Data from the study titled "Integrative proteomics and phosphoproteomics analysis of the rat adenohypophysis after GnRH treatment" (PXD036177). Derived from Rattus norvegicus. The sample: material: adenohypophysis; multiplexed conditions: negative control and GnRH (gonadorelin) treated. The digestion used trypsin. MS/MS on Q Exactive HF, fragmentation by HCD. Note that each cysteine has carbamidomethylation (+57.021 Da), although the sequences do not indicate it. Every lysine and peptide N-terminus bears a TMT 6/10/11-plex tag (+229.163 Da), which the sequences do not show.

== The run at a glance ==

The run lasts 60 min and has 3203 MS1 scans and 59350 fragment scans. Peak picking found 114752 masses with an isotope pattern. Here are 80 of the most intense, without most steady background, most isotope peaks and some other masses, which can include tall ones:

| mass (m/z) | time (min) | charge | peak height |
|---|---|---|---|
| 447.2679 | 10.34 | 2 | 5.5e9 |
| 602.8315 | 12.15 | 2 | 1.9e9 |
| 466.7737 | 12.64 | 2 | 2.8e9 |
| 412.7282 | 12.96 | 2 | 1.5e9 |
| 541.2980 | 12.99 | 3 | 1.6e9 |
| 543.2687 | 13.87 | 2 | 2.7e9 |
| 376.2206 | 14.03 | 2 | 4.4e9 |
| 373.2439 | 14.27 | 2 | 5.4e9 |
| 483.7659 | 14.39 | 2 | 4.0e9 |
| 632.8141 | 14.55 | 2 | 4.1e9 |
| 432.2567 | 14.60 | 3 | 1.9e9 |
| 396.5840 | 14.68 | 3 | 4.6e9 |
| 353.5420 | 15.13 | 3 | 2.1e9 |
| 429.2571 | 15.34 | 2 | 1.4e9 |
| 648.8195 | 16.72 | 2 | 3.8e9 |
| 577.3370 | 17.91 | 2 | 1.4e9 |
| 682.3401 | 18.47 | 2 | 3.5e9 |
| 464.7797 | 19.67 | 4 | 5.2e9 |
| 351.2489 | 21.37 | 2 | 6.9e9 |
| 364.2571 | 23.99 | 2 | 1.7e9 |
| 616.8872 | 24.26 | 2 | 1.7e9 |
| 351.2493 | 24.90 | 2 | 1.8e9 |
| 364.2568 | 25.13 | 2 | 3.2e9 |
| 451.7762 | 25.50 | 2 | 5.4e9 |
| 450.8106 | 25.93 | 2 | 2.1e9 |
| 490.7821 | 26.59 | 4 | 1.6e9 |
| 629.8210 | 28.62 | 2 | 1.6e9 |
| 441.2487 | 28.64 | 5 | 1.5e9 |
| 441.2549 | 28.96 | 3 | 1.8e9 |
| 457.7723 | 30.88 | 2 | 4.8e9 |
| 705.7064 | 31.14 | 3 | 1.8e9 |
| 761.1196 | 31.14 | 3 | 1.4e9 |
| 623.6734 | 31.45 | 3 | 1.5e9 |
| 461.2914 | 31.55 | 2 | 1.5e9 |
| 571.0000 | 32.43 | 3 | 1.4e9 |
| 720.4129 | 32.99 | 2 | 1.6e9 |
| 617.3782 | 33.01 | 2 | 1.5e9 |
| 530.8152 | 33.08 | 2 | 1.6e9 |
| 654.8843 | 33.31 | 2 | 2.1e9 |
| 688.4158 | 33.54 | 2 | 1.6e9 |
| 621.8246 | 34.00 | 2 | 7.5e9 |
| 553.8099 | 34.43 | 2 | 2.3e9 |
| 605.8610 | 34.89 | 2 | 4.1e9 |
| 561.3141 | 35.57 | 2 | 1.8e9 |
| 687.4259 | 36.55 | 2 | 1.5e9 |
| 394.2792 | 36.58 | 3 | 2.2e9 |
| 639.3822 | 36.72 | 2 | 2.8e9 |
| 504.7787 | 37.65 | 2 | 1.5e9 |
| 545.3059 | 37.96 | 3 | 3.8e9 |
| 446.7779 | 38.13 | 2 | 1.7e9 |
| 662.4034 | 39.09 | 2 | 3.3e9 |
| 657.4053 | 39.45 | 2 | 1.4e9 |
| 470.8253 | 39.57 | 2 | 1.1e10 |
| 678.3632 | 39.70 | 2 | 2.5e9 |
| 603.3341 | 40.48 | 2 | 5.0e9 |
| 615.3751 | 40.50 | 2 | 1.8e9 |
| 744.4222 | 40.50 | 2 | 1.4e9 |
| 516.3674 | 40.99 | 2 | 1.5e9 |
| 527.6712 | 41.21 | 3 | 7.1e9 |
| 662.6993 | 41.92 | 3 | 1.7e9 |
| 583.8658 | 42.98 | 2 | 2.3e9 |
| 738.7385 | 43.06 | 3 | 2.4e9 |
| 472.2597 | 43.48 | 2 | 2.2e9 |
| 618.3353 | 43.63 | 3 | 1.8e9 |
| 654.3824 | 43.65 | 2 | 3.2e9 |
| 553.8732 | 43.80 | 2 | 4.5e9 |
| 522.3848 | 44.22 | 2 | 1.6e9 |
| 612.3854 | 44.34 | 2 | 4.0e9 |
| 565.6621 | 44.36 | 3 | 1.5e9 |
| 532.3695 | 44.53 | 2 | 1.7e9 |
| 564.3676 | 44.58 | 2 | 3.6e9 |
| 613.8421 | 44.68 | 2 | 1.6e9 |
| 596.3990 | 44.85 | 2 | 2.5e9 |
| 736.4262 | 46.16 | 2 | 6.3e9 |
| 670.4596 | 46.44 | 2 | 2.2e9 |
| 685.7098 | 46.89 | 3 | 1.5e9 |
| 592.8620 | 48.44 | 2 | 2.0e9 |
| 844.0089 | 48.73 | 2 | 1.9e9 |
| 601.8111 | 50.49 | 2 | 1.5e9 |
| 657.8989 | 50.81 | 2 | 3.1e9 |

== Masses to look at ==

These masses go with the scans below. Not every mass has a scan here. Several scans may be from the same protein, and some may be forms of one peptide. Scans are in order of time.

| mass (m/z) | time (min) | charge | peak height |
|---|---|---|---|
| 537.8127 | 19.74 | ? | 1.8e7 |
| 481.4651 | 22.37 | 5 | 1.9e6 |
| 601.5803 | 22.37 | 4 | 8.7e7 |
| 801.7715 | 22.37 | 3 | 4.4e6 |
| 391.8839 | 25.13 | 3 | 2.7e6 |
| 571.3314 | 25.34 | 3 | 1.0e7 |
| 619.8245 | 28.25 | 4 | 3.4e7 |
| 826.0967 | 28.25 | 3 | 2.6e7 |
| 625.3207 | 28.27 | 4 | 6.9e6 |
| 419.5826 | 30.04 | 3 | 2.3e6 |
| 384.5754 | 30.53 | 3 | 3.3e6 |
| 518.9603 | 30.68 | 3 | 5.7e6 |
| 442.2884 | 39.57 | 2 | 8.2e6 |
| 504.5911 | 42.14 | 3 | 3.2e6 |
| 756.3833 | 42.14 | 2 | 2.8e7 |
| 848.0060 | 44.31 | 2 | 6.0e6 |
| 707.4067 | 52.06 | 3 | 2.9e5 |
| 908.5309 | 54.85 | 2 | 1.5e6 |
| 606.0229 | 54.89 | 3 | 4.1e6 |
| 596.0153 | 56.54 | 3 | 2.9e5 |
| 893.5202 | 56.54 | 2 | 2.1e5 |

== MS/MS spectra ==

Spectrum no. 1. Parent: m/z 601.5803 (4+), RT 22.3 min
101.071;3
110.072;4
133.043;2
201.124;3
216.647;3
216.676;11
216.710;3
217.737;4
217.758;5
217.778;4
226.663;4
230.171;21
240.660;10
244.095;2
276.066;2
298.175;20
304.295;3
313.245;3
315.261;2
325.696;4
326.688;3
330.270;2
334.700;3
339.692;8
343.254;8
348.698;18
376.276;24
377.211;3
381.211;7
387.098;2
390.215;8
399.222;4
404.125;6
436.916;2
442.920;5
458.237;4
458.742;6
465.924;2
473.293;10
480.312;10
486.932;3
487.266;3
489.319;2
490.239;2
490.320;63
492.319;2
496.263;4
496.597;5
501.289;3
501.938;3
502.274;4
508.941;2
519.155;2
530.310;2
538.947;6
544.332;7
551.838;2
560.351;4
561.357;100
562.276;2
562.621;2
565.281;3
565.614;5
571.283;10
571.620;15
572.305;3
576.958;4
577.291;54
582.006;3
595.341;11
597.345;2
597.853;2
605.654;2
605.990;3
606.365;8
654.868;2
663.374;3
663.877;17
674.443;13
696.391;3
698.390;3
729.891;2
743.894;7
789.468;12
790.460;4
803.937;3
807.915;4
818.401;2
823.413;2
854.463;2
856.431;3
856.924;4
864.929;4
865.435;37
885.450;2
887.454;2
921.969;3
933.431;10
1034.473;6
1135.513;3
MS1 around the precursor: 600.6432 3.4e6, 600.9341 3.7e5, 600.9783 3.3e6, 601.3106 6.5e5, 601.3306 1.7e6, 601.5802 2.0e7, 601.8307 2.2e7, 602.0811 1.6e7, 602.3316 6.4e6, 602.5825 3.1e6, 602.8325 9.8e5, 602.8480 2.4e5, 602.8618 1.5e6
Sequence: IHDTTGKDCQDIANK [0.99]
From: Fibrinogen gamma chain (Fgg, P02680)
Fragment ions:
- 101.071: immonium Q
- 110.072: immonium H
- 133.043: immonium C(cam)
- 230.171: tag ion
- 240.660: b2(2+)
- 244.095: QD internal
- 276.066: DC internal
- 298.175: b3(2+)
- 315.261: a1
- 339.692: b4-H2O(2+)
- 343.254: b1
- 348.698: b4(2+)
- 376.276: y1
- 390.215: b5-H2O(2+)
- 399.222: b5(2+)
- 404.125: DCQ internal
- 442.920: b8(3+)
- 473.293: y2-NH3
- 480.312: b2
- 490.320: y2
- 496.263: b9(3+)
- 496.597: b9(3+) isotope
- 519.155: DCQD internal
- 538.947: b10(3+)
- 544.332: y3-NH3
- 561.357: y3
- 577.291: b11(3+)
- 595.341: b3
- 597.853: b7-NH3(2+)
- 606.365: b7(2+)
- 654.868: b8-H2O(2+)
- 663.877: b8(2+)
- 674.443: y4
- 696.391: b4
- 743.894: b9(2+)
- 789.468: y5
- 803.937: y10(2+)
- 807.915: b10(2+)
- 854.463: b6
- 856.431: b11-H2O(2+)
- 856.924: b11-NH3(2+)
- 865.435: b11(2+)
- 921.969: b12(2+)

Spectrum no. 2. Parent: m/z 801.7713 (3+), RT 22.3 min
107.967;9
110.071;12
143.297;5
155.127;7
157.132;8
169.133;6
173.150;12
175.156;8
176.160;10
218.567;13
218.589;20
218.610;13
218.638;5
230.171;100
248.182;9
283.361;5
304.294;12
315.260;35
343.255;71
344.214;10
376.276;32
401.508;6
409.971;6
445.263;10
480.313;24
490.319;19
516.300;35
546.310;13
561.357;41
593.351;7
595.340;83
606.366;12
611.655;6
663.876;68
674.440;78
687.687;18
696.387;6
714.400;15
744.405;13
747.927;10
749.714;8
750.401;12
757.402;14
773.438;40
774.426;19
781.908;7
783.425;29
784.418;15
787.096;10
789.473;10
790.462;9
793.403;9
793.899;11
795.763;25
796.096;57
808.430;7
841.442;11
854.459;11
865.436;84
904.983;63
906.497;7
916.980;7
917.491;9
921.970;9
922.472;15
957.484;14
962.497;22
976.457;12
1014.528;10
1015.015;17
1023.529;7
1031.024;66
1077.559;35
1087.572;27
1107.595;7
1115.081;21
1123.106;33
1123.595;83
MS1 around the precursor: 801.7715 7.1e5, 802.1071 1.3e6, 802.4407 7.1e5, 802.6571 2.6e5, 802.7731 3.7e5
Same neutral mass as scan 1, at another charge and at about the same time. Shared peaks include that scan's b8(2+), b11(2+), b12(2+), y1, y2, y3, y4 and y5.
Sequence: IHDTTGKDCQDIANK [0.99]
From: Fibrinogen gamma chain (Fgg, P02680)
Fragment ions:
- 110.071: immonium H
- 230.171: tag ion
- 315.260: a1
- 343.255: b1
- 376.276: y1
- 480.313: b2
- 490.319: y2
- 561.357: y3
- 595.340: b3
- 606.366: b7(2+)
- 663.876: b8(2+)
- 674.440: y4
- 687.687: y14(3+)
- 696.387: b4
- 789.473: y5
- 795.763: prec-H2O(3+)
- 796.096: prec-NH3(3+)
- 854.459: b6
- 865.436: b11(2+)
- 904.983: y12(2+)
- 921.970: b12(2+)
- 922.472: b12(2+) isotope
- 957.484: b13(2+)
- 962.497: y13(2+)
- 1014.528: b14(2+)
- 1031.024: y14(2+)
- 1077.559: y7

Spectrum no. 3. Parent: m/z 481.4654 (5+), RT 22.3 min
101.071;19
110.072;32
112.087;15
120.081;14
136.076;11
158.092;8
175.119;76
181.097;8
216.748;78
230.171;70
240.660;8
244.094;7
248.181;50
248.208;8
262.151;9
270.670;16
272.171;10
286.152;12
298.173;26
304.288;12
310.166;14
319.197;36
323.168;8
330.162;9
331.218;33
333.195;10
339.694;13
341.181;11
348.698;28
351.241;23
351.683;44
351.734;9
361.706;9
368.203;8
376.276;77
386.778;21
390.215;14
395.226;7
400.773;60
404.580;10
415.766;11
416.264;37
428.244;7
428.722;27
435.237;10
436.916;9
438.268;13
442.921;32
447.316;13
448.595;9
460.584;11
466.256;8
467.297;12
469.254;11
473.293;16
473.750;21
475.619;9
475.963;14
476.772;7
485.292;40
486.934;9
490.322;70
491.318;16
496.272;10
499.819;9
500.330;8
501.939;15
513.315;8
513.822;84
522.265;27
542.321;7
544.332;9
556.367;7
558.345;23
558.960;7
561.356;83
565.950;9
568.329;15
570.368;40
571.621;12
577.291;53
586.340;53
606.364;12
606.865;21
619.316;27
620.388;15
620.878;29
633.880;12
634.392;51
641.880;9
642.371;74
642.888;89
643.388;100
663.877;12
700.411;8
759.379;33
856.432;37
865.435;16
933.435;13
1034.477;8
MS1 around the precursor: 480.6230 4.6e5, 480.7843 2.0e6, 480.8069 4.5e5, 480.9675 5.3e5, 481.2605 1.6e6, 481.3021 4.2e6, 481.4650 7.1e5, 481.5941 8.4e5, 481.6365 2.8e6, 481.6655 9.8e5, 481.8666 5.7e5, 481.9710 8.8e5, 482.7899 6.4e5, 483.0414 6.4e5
The same neutral mass as scan 2, at another charge and at about the same time. The peaks in common include that scan's b7(2+), b8(2+), b11(2+), y1, y2 and y3.
Sequence: IHDTTGKDCQDIANK [0.99]
From: Fibrinogen gamma chain (Fgg, P02680)
Fragment ions:
- 101.071: immonium Q
- 110.072: immonium H
- 230.171: tag ion
- 240.660: b2(2+)
- 298.173: b3(2+)
- 339.694: b4-H2O(2+)
- 348.698: b4(2+)
- 376.276: y1
- 390.215: b5-H2O(2+)
- 404.580: b7(3+)
- 442.921: b8(3+)
- 473.293: y2-NH3
- 490.322: y2
- 544.332: y3-NH3
- 561.356: y3
- 577.291: b11(3+)
- 606.364: b7(2+)
- 663.877: b8(2+)
- 856.432: b11-H2O(2+)
- 865.435: b11(2+)

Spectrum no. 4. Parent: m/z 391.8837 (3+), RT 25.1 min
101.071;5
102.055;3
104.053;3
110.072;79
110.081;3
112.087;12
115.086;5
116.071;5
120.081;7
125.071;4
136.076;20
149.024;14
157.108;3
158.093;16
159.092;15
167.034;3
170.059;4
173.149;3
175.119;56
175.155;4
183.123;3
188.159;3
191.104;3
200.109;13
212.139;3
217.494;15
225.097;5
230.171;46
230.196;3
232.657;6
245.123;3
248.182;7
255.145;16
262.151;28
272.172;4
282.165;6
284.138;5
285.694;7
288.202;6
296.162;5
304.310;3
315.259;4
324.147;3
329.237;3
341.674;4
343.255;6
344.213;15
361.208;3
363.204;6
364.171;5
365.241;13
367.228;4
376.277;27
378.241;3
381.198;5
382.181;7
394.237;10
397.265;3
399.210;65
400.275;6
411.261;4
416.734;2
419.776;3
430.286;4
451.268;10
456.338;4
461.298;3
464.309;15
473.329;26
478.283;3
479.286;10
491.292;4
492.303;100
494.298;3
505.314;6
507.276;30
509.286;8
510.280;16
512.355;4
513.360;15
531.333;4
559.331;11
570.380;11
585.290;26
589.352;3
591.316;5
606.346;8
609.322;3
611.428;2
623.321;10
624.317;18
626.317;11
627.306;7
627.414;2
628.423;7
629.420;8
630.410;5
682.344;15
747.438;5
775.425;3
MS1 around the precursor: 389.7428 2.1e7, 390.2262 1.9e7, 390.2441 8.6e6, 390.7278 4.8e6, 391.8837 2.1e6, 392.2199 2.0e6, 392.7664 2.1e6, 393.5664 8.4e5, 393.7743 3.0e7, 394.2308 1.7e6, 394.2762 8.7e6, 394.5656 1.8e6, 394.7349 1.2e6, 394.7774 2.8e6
Sequence: YVPWHSR [0.98]
From: NHL repeat-containing protein 3 (Nhlrc3, A6JV97)
Fragment ions:
- 110.072: immonium H
- 112.087: immonium R-NH3
- 136.076: immonium Y
- 157.108: y1-H2O
- 158.093: y1-NH3
- 159.092: immonium W
- 175.119: y1
- 191.104: y3-H2O(2+)
- 200.109: y3(2+)
- 225.097: HS internal
- 230.171: tag ion
- 245.123: y2-NH3
- 262.151: y2
- 284.138: PW internal
- 324.147: WH internal
- 341.674: y5(2+)
- 365.241: a1
- 381.198: y3-H2O
- 382.181: y3-NH3
- 399.210: y3
- 464.309: a2
- 492.303: b2
- 585.290: y4
- 589.352: b3
- 682.344: y5

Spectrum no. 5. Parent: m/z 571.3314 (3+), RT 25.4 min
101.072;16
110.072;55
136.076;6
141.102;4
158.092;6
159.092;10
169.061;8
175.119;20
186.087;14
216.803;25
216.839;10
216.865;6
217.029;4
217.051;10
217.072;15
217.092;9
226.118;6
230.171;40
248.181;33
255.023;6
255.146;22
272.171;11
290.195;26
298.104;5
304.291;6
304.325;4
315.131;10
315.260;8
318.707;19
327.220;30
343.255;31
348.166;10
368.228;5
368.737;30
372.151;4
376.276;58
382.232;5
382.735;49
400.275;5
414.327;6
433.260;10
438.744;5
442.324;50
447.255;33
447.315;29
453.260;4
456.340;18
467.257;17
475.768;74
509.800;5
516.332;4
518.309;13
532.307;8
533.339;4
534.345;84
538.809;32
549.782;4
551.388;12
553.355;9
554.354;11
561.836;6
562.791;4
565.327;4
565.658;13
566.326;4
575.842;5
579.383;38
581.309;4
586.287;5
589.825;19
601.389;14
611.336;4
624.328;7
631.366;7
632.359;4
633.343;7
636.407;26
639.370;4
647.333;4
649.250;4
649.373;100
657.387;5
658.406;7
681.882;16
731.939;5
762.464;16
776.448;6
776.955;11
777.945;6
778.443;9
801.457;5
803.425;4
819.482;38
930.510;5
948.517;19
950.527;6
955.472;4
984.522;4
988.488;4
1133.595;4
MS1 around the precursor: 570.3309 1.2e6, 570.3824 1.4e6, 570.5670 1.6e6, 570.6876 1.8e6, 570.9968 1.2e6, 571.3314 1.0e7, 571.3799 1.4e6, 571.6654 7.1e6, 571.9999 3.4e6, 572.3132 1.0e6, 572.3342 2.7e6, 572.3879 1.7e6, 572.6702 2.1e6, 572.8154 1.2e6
Sequence: LVHGQEGLDSAK [0.99]
From: Tyrosine--tRNA ligase, mitochondrial (Yars2, Q5I0L3)
Fragment ions:
- 101.072: immonium Q
- 110.072: immonium H
- 158.092: GQ-CO internal
- 186.087: GQ internal
- 230.171: tag ion
- 290.195: b3(2+)
- 315.131: GQE internal
- 315.260: a1
- 318.707: b4(2+)
- 343.255: b1
- 372.151: GQEG internal
- 376.276: y1
- 382.735: b5(2+)
- 414.327: a2
- 438.744: b6-NH3(2+)
- 442.324: b2
- 447.255: b6(2+)
- 447.315: y2
- 467.257: b7-NH3(2+)
- 475.768: b7(2+)
- 516.332: y3-H2O
- 532.307: b8(2+)
- 534.345: y3
- 551.388: a3
- 565.327: prec-H2O(3+)
- 565.658: prec-NH3(3+)
- 579.383: b3
- 581.309: b9-NH3(2+)
- 589.825: b9(2+)
- 624.328: b10-H2O(2+)
- 631.366: y4-H2O
- 633.343: b10(2+)
- 636.407: b4
- 649.373: y4
- 762.464: y5
- 801.457: y6-H2O
- 819.482: y6
- 930.510: y7-H2O
- 948.517: y7
- 950.527: b7
- 1133.595: y9

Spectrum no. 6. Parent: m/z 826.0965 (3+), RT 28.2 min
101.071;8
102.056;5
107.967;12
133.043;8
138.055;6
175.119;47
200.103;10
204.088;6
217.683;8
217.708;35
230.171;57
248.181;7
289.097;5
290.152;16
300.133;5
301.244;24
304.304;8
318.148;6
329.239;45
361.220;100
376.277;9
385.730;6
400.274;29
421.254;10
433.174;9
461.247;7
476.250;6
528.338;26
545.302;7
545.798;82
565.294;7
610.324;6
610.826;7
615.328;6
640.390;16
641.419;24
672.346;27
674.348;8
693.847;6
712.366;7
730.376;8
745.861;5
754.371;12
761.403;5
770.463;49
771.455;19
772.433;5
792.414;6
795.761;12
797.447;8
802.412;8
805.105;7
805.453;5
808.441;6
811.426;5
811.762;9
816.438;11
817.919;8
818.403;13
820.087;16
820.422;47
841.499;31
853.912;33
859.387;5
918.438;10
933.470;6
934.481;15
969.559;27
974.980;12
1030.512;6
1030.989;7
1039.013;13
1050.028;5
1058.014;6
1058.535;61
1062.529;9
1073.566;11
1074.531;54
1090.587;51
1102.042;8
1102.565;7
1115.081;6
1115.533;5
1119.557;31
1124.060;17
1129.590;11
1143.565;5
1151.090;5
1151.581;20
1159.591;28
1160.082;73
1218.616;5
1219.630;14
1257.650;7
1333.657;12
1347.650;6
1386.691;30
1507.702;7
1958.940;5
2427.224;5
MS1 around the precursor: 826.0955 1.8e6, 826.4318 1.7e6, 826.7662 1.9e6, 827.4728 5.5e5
Sequence: VAQLEAQCQEPCKDSVR [0.99]
From: Fibrinogen gamma chain (Fgg, P02680)
Fragment ions:
- 101.071: immonium Q
- 102.056: immonium E
- 133.043: immonium C(cam)
- 175.119: y1
- 200.103: AQ internal
- 230.171: tag ion
- 289.097: QC internal
- 301.244: a1
- 329.239: b1
- 361.220: y3
- 400.274: b2
- 476.250: y4
- 528.338: b3
- 545.798: y7(2+)
- 610.324: y8(2+)
- 610.826: y8(2+) isotope
- 641.419: b4
- 674.348: y9(2+)
- 730.376: PCKD internal
- 745.861: y10-NH3(2+)
- 754.371: y10(2+)
- 770.463: b5
- 818.403: y11(2+)
- 820.087: prec-H2O(3+)
- 820.422: prec-NH3(3+)
- 841.499: b6
- 853.912: y12(2+)
- 918.438: y13(2+)
- 969.559: b7
- 974.980: y14(2+)
- 1039.013: y15(2+)
- 1050.028: b14-NH3(2+)
- 1058.535: b14(2+)
- 1073.566: y7-NH3
- 1074.531: y16(2+)
- 1090.587: y7
- 1102.042: b15(2+)
- 1129.590: b8
- 1151.581: b16(2+)
- 1219.630: y8
- 1257.650: b9
- 1386.691: b10

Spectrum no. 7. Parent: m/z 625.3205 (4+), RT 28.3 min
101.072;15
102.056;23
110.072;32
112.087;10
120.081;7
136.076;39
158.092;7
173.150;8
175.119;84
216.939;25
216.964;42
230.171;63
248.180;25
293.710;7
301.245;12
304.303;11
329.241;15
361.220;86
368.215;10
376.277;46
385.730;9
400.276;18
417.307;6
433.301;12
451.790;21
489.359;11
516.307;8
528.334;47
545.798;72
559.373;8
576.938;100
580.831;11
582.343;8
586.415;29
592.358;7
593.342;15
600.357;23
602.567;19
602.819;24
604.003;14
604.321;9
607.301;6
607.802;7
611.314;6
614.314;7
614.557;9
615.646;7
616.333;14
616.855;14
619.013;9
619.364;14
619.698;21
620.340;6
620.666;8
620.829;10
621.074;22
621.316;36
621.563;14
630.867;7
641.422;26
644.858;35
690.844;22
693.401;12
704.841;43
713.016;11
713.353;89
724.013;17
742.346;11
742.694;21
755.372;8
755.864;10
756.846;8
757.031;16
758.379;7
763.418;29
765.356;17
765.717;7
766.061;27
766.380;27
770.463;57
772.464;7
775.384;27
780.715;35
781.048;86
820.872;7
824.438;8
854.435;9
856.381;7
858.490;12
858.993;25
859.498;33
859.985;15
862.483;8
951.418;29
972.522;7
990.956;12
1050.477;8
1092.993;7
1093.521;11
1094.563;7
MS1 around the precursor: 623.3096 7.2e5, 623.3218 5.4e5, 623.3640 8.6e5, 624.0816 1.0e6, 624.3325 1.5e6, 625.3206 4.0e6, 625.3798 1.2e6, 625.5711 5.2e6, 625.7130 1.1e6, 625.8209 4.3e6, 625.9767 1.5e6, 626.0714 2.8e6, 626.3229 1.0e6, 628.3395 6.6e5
Against scan 6, the neutral mass is about 21.99 Da heavier. Shared peaks include that scan's b1, b2, b3, b4, b5, y1, y3 and y7(2+). Shifted by that mass, divided by the ion's charge: scan 6's y8(2+) to 621.316, y10(2+) to 765.356.
Sequence: VAQLEAQCQEPCKDSVR, carrying a sodium ion in place of a proton (+21.982 Da) at an undetermined site [0.90]
From: Fibrinogen gamma chain (Fgg, P02680)
Fragment ions:
- 101.072: immonium Q
- 102.056: immonium E
- 112.087: immonium R-NH3
- 158.092: y1-NH3
- 175.119: y1
- 230.171: tag ion
- 301.245: a1
- 329.241: b1
- 361.220: y3
- 400.276: b2
- 528.334: b3
- 545.798: y7(2+)
- 576.938: y12(3+)
- 621.316: y8(2+)
- 641.422: b4
- 724.013: y16(3+)
- 756.846: y10-NH3(2+)
- 765.356: y10(2+)
- 766.380: E[Cation:Na]PCK internal
- 770.463: b5
- 820.872: y11-NH3(2+)

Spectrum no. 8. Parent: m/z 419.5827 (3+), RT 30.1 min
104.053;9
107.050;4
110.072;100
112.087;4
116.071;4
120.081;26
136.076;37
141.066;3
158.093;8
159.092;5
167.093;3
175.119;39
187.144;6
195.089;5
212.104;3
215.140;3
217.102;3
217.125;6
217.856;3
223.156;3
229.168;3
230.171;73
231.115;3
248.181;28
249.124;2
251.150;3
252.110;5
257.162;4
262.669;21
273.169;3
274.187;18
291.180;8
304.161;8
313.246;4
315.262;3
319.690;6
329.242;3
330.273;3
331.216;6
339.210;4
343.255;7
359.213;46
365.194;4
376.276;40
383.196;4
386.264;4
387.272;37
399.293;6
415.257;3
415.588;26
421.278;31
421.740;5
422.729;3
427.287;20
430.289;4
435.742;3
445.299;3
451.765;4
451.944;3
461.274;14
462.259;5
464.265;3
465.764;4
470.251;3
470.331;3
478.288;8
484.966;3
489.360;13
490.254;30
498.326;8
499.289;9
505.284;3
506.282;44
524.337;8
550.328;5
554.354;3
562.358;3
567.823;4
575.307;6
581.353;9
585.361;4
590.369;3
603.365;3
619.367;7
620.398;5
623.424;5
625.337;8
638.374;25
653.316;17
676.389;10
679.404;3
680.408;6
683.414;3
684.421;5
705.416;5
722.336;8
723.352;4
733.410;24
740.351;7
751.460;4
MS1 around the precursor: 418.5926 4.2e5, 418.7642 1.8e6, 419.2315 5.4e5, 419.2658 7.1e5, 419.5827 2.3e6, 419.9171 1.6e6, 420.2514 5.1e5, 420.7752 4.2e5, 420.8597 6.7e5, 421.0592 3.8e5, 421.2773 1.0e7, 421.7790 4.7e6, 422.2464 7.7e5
Sequence: EFLGGHIVR [0.99]
From: Zinc finger protein 654 (Zfp654, D3ZMK5)
Fragment ions:
- 110.072: immonium H
- 112.087: immonium R-NH3
- 120.081: immonium F
- 158.093: y1-NH3
- 167.093: GH-CO internal
- 175.119: y1
- 195.089: GH internal
- 223.156: HI-CO internal
- 230.171: tag ion
- 251.150: HI internal
- 252.110: GGH internal
- 257.162: y2-NH3
- 262.669: y4(2+)
- 274.187: y2
- 291.180: y5(2+)
- 319.690: y6(2+)
- 331.216: a1
- 359.213: b1
- 365.194: LGGH internal
- 387.272: y3
- 435.742: b6(2+)
- 478.288: a2
- 506.282: b2
- 524.337: y4
- 581.353: y5
- 619.367: b3
- 638.374: y6
- 676.389: b4
- 705.416: a5
- 733.410: b5
- 751.460: y7

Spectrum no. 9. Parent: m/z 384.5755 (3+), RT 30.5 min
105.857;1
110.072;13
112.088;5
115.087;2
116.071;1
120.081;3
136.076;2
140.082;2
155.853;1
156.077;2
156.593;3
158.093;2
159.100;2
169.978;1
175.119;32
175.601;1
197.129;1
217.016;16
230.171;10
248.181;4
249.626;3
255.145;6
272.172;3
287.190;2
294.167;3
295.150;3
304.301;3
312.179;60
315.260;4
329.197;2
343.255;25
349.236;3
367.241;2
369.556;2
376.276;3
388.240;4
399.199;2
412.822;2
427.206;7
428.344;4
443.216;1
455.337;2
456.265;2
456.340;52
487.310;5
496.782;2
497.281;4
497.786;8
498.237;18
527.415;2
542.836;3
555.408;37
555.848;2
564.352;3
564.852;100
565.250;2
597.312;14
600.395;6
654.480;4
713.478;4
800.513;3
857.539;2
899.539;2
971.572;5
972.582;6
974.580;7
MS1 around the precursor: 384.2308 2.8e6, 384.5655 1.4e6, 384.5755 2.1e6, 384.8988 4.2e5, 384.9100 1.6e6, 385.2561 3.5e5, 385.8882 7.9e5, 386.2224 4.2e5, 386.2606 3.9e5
Sequence: LLVVADHR [0.99]
From: Disintegrin and metalloproteinase domain-containing protein 17 (Adam17, Q9Z1K9)
Fragment ions:
- 110.072: immonium H
- 112.088: immonium R-NH3
- 156.593: y2(2+)
- 158.093: y1-NH3
- 175.119: y1
- 230.171: tag ion
- 249.626: y4(2+)
- 294.167: y2-H2O
- 295.150: y2-NH3
- 312.179: y2
- 315.260: a1
- 343.255: b1
- 427.206: y3
- 428.344: a2
- 456.340: b2
- 527.415: a3
- 555.408: b3
- 597.312: y5
- 654.480: b4

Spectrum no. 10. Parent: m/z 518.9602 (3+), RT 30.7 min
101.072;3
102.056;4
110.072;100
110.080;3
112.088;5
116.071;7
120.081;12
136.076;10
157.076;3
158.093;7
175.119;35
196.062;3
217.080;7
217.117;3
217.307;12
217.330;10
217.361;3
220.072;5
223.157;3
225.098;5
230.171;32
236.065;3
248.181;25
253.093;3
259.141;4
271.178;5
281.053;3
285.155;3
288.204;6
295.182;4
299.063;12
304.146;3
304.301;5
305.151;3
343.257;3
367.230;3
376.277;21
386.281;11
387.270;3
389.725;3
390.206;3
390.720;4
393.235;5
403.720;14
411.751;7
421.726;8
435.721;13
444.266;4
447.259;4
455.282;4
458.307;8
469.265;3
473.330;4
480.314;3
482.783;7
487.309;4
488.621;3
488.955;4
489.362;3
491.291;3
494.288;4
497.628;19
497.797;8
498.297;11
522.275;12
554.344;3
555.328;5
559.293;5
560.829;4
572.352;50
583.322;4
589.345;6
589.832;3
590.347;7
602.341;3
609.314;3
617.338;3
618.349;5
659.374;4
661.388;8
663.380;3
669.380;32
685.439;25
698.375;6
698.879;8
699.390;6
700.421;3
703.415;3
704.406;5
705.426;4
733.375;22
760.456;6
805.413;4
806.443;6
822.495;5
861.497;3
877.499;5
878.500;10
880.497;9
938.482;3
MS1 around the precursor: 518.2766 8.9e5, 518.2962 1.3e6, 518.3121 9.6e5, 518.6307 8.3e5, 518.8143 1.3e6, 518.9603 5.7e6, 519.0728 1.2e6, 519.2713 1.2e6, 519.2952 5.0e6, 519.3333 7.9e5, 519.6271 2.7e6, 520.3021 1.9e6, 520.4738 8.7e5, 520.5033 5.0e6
Sequence: M[Oxidation]AAVDHINAVLR [0.99]
From: IQ motif containing GTPase activating protein 2 (Iqgap2, A0A8I6AM38)
Fragment ions:
- 110.072: immonium H
- 112.088: immonium R-NH3
- 158.093: y1-NH3
- 175.119: y1
- 230.171: tag ion
- 271.178: y2-NH3
- 285.155: NAV internal
- 288.204: y2
- 387.270: y3
- 411.751: y7(2+)
- 435.721: b6(2+)
- 455.282: b3-CH4SO
- 458.307: y4
- 469.265: y8(2+)
- 497.628: prec-CH4SO(3+)
- 555.328: y5-NH3
- 572.352: y5
- 589.832: y11(2+)
- 618.349: b4
- 669.380: b5-CH4SO
- 685.439: y6
- 733.375: b5
- 822.495: y7

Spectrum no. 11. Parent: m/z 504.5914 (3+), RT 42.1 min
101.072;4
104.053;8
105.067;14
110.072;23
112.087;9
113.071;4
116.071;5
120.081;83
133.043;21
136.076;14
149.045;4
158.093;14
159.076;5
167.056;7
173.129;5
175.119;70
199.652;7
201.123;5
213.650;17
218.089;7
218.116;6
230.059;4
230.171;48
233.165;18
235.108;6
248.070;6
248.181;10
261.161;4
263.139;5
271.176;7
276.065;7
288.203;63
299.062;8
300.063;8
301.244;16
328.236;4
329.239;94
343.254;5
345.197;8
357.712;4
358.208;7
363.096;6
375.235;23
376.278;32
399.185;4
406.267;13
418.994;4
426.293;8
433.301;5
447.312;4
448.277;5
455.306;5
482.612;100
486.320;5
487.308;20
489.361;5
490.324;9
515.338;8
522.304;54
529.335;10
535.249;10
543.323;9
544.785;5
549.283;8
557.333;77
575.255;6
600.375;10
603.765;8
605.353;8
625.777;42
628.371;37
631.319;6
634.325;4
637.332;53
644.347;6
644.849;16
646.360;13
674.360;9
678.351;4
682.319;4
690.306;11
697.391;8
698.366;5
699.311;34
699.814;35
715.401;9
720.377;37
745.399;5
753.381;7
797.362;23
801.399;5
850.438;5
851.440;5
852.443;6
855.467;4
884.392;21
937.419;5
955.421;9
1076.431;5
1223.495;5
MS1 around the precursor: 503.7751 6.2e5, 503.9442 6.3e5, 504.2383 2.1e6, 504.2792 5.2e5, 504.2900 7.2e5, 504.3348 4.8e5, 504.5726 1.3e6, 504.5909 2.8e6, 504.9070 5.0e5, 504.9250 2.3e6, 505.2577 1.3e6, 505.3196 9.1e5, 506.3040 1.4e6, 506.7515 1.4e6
Sequence: VPMASCDFSIR [0.99]
From: Glucosylceramidase (Gba1, B2RYC9)
Fragment ions:
- 104.053: immonium M
- 112.087: immonium R-NH3
- 120.081: immonium F
- 133.043: immonium C(cam)
- 158.093: y1-NH3
- 159.076: AS internal
- 173.129: SI-CO internal
- 175.119: y1
- 201.123: SI internal
- 230.059: SC-H2O internal
- 230.171: tag ion
- 235.108: FS internal
- 248.070: SC internal
- 271.176: y2-NH3
- 276.065: CD internal
- 288.203: y2
- 301.244: a1
- 329.239: b1
- 358.208: y3-NH3
- 363.096: SCD internal
- 375.235: y3
- 399.185: y6(2+)
- 426.293: b2
- 522.304: y4
- 529.335: a3
- 557.333: b3
- 600.375: a4
- 628.371: b4
- 637.332: y5
- 697.391: b5-H2O
- 715.401: b5
- 797.362: y6
- 884.392: y7
- 937.419: y8-H2O

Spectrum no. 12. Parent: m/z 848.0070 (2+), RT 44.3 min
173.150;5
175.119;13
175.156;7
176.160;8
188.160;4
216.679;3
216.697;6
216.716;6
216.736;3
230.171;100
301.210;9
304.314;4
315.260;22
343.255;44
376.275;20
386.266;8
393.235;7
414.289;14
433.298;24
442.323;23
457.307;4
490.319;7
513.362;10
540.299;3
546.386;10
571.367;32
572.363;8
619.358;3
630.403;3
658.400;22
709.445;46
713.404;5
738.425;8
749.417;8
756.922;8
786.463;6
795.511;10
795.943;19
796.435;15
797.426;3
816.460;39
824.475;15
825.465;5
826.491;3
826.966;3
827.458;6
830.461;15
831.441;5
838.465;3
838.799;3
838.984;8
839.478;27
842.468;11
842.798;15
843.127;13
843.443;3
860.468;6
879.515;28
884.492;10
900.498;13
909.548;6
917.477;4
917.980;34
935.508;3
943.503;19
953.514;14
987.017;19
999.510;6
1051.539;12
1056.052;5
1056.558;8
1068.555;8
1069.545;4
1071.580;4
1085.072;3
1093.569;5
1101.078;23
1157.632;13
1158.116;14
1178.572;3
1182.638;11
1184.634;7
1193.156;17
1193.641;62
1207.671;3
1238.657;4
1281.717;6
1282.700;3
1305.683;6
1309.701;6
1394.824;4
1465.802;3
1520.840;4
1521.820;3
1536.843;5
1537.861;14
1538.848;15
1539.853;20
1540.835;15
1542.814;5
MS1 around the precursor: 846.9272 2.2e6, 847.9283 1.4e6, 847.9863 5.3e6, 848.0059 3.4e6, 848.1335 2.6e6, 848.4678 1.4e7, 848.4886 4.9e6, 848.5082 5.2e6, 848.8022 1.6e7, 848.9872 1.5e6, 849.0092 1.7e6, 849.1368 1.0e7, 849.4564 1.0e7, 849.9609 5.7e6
Sequence: ALVGSENPPLTVIR [0.90]
From: IQ motif containing GTPase activating protein 2 (Iqgap2, A0A8I6AM38)
Fragment ions:
- 175.119: y1
- 230.171: tag ion
- 301.210: b1
- 414.289: b2
- 513.362: b3
- 786.463: b6
- 795.511: y7
- 838.984: prec-H2O(2+)
- 839.478: prec-NH3(2+)
- 900.498: b7
- 909.548: y8
- 1182.638: y11
- 1207.671: b10
- 1281.717: y12
- 1394.824: y13
Probable co-eluting peptide: IVESPEFSKDEDYLGK (3+, m/z 848.47): y1 376.275, y2 433.298, b2 442.323, y3 546.386, b3 571.367, b4 658.400, y4 709.445, y5 824.475, b6 884.492, y6 953.514

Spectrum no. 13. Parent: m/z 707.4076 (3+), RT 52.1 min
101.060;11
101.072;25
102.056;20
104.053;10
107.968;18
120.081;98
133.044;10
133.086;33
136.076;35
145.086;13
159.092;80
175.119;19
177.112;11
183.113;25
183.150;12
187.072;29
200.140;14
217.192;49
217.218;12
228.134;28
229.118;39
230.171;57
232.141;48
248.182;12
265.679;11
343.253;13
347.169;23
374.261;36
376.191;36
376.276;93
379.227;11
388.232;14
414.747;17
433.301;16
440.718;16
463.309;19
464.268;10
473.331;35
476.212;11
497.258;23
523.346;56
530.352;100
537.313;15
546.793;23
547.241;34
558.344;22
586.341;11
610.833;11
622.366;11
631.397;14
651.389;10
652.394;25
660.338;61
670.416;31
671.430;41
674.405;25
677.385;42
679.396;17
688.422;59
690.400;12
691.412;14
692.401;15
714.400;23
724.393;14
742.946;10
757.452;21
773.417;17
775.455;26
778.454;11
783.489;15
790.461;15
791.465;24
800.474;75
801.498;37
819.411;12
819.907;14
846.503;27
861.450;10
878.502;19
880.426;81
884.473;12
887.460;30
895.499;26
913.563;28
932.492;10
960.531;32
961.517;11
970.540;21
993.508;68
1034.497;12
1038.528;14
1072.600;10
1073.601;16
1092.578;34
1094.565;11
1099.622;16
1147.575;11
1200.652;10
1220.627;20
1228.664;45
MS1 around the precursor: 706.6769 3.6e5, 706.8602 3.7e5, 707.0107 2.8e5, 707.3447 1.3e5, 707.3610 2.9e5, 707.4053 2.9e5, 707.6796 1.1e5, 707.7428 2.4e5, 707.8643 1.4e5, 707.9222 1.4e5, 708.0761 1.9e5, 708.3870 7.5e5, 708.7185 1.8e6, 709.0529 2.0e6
Sequence: YN[Deamidated]SLGDLVQVLGTPGK [0.95]
From: NHL repeat-containing protein 3 (Nhlrc3, A6JV97)
Fragment ions:
- 101.072: immonium Q
- 136.076: immonium Y
- 230.171: tag ion
- 265.679: y3(2+)
- 376.276: y1
- 433.301: y2
- 530.352: y3
- 631.397: y4
- 688.422: y5
- 783.489: y6-H2O
- 801.498: y6
- 880.426: b6
- 993.508: b7
- 1092.578: b8
- 1220.627: b9

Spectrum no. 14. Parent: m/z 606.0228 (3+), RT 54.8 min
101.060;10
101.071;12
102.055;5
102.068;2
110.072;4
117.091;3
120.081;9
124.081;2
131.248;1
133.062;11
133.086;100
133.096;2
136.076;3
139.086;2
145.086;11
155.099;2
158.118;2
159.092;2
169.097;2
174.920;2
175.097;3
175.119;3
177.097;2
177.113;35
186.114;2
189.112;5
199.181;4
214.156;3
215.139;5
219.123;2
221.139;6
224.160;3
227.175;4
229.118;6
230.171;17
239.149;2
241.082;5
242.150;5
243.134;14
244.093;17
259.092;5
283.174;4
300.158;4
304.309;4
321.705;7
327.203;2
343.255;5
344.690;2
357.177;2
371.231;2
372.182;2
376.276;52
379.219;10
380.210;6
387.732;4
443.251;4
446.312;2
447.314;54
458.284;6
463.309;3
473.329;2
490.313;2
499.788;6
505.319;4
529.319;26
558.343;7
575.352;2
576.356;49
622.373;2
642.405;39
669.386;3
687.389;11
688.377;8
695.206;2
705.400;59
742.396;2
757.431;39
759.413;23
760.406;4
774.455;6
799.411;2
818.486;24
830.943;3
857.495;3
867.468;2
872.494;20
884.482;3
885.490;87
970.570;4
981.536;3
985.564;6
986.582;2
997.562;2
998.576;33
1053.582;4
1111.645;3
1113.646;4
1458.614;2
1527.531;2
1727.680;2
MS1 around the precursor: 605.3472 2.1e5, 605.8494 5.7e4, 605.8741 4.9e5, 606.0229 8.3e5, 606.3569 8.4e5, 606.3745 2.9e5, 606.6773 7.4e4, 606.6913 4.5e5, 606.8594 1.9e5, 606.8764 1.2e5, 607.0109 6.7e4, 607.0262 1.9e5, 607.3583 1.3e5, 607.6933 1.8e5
Sequence: LDALDQLLEEAK [0.99]
From: ADP-ribosylation factor-binding protein GGA3 (Gga3, A0A0G2JV04)
Fragment ions:
- 101.071: immonium Q
- 102.055: immonium E
- 199.181: LL-CO internal
- 214.156: QL-CO internal
- 215.139: LE-CO internal
- 224.160: y2(2+)
- 227.175: LL internal
- 229.118: LD internal
- 230.171: tag ion
- 241.082: EE-H2O internal
- 242.150: QL internal
- 243.134: LE internal
- 244.093: DQ internal
- 259.092: EE internal
- 300.158: DAL internal
- 343.255: b1
- 344.690: y4-NH3(2+)
- 357.177: LDQ internal
- 376.276: y1
- 447.314: y2
- 458.284: b2
- 529.319: b3
- 558.343: y3-H2O
- 576.356: y3
- 642.405: b4
- 687.389: y4-H2O
- 688.377: y4-NH3
- 705.400: y4
- 757.431: b5
- 818.486: y5
- 857.495: a6
- 885.490: b6
- 998.576: b7

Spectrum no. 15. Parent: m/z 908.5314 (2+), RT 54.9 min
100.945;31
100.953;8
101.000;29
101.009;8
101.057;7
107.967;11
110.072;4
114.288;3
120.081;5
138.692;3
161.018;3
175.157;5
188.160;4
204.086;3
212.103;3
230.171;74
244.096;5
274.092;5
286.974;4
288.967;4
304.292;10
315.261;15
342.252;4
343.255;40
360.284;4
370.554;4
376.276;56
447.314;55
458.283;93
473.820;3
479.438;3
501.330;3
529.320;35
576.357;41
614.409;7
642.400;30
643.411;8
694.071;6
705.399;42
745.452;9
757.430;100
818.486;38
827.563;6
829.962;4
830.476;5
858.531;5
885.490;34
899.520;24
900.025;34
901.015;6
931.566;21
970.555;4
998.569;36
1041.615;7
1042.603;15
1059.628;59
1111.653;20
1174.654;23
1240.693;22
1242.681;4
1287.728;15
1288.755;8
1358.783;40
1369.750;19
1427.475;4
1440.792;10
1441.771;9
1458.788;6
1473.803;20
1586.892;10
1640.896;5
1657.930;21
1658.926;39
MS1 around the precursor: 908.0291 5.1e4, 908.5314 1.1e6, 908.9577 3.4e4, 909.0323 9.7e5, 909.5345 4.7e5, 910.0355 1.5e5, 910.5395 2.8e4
The same neutral mass as scan 14, at another charge and at about the same time. The peaks in common include that scan's b5, b6, b7, y1, y2, y3, y4 and y5.
Sequence: LDALDQLLEEAK [0.99]
From: ADP-ribosylation factor-binding protein GGA3 (Gga3, A0A0G2JV04)
Fragment ions:
- 230.171: tag ion
- 315.261: a1
- 343.255: b1
- 376.276: y1
- 447.314: y2
- 458.283: b2
- 501.330: a3
- 529.320: b3
- 576.357: y3
- 614.409: a4
- 642.400: b4
- 705.399: y4
- 757.430: b5
- 818.486: y5
- 885.490: b6
- 899.520: prec-H2O(2+)
- 900.025: prec-NH3(2+)
- 931.566: y6
- 998.569: b7
- 1041.615: y7-H2O
- 1042.603: y7-NH3
- 1059.628: y7
- 1111.653: b8
- 1174.654: y8
- 1240.693: b9
- 1287.728: y9
- 1358.783: y10
- 1369.750: b10
- 1440.792: b11
- 1473.803: y11

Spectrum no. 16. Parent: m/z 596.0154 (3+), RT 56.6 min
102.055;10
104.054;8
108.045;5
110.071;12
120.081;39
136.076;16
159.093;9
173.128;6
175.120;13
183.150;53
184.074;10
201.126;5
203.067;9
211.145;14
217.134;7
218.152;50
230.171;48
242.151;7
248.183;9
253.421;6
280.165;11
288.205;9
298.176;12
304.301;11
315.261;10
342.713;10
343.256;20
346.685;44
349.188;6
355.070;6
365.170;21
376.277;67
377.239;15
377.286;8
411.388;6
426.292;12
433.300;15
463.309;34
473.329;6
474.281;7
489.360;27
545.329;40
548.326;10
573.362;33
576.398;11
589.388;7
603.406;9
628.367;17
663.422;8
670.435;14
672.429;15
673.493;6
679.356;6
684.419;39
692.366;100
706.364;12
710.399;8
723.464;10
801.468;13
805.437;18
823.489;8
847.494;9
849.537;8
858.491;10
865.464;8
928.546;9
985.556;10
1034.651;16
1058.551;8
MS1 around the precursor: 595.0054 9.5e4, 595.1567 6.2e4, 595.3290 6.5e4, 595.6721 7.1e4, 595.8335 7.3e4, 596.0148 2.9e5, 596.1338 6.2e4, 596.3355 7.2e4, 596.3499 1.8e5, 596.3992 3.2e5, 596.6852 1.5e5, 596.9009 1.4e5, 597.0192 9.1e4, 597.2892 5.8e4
Sequence: PVFVEGPFPLWLR [0.99]
From: Evolutionarily conserved signaling intermediate in Toll pathway, mitochondrial (Ecsit, Q5XIC2)
Fragment ions:
- 102.055: immonium E
- 120.081: immonium F
- 159.093: immonium W
- 175.120: y1
- 230.171: tag ion
- 288.205: y2
- 342.713: y5(2+)
- 426.292: b2
- 474.281: y3
- 573.362: b3
- 672.429: b4
- 684.419: y5
- 801.468: b5
- 858.491: b6
- 928.546: y7
- 985.556: y8

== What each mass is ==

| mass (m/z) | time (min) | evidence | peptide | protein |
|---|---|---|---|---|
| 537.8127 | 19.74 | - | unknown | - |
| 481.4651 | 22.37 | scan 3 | IHDTTGKDCQDIANK | Fgg |
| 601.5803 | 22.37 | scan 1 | IHDTTGKDCQDIANK | Fgg |
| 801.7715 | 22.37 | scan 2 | IHDTTGKDCQDIANK | Fgg |
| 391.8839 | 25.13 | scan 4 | YVPWHSR | Nhlrc3 |
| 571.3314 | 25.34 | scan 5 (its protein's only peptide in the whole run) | LVHGQEGLDSAK | Yars2 (rests on one peptide) |
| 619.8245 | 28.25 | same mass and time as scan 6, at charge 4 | VAQLEAQCQEPCKDSVR | Fgg |
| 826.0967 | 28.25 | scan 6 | VAQLEAQCQEPCKDSVR | Fgg |
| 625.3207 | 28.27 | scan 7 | VAQLEAQCQEPCKDSVR and a sodium ion in place of a proton (+21.982 Da), position not fixed by the fragments | Fgg |
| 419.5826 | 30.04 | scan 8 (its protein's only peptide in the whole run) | EFLGGHIVR | Zfp654 (rests on one peptide) |
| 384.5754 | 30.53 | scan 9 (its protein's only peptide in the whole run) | LLVVADHR | Adam17 (rests on one peptide) |
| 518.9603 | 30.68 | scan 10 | M[Oxidation]AAVDHINAVLR | Iqgap2 |
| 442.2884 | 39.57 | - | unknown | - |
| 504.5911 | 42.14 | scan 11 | VPMASCDFSIR | Gba1 |
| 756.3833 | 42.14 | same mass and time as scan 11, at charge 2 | VPMASCDFSIR | Gba1 |
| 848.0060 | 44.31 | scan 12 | ALVGSENPPLTVIR | Iqgap2 |
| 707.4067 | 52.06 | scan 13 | YN[Deamidated]SLGDLVQVLGTPGK | Nhlrc3 |
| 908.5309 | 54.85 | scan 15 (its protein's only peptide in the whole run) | LDALDQLLEEAK | Gga3 (rests on one peptide) |
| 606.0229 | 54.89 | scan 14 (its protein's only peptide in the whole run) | LDALDQLLEEAK | Gga3 (rests on one peptide) |
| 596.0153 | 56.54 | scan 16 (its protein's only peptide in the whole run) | PVFVEGPFPLWLR | Ecsit (rests on one peptide) |
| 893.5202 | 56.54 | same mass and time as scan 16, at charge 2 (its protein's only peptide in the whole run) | PVFVEGPFPLWLR | Ecsit (rests on one peptide) |

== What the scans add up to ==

- Scans 1, 2, 3, 6 and 7: 2 peptides of Fibrinogen gamma chain (Fgg, P02680). These scans cover residues 154-185 of its 445 residues.
- Scans 4 and 13: 2 peptides of NHL repeat-containing protein 3 (Nhlrc3, A6JV97). These scans cover residues 177-192 and 389-395 of its 401 residues.
- Scans 10 and 12: 2 peptides of IQ motif containing GTPase activating protein 2 (Iqgap2, A0A8I6AM38). These scans cover residues 304-315 and 772-785 of its 1575 residues.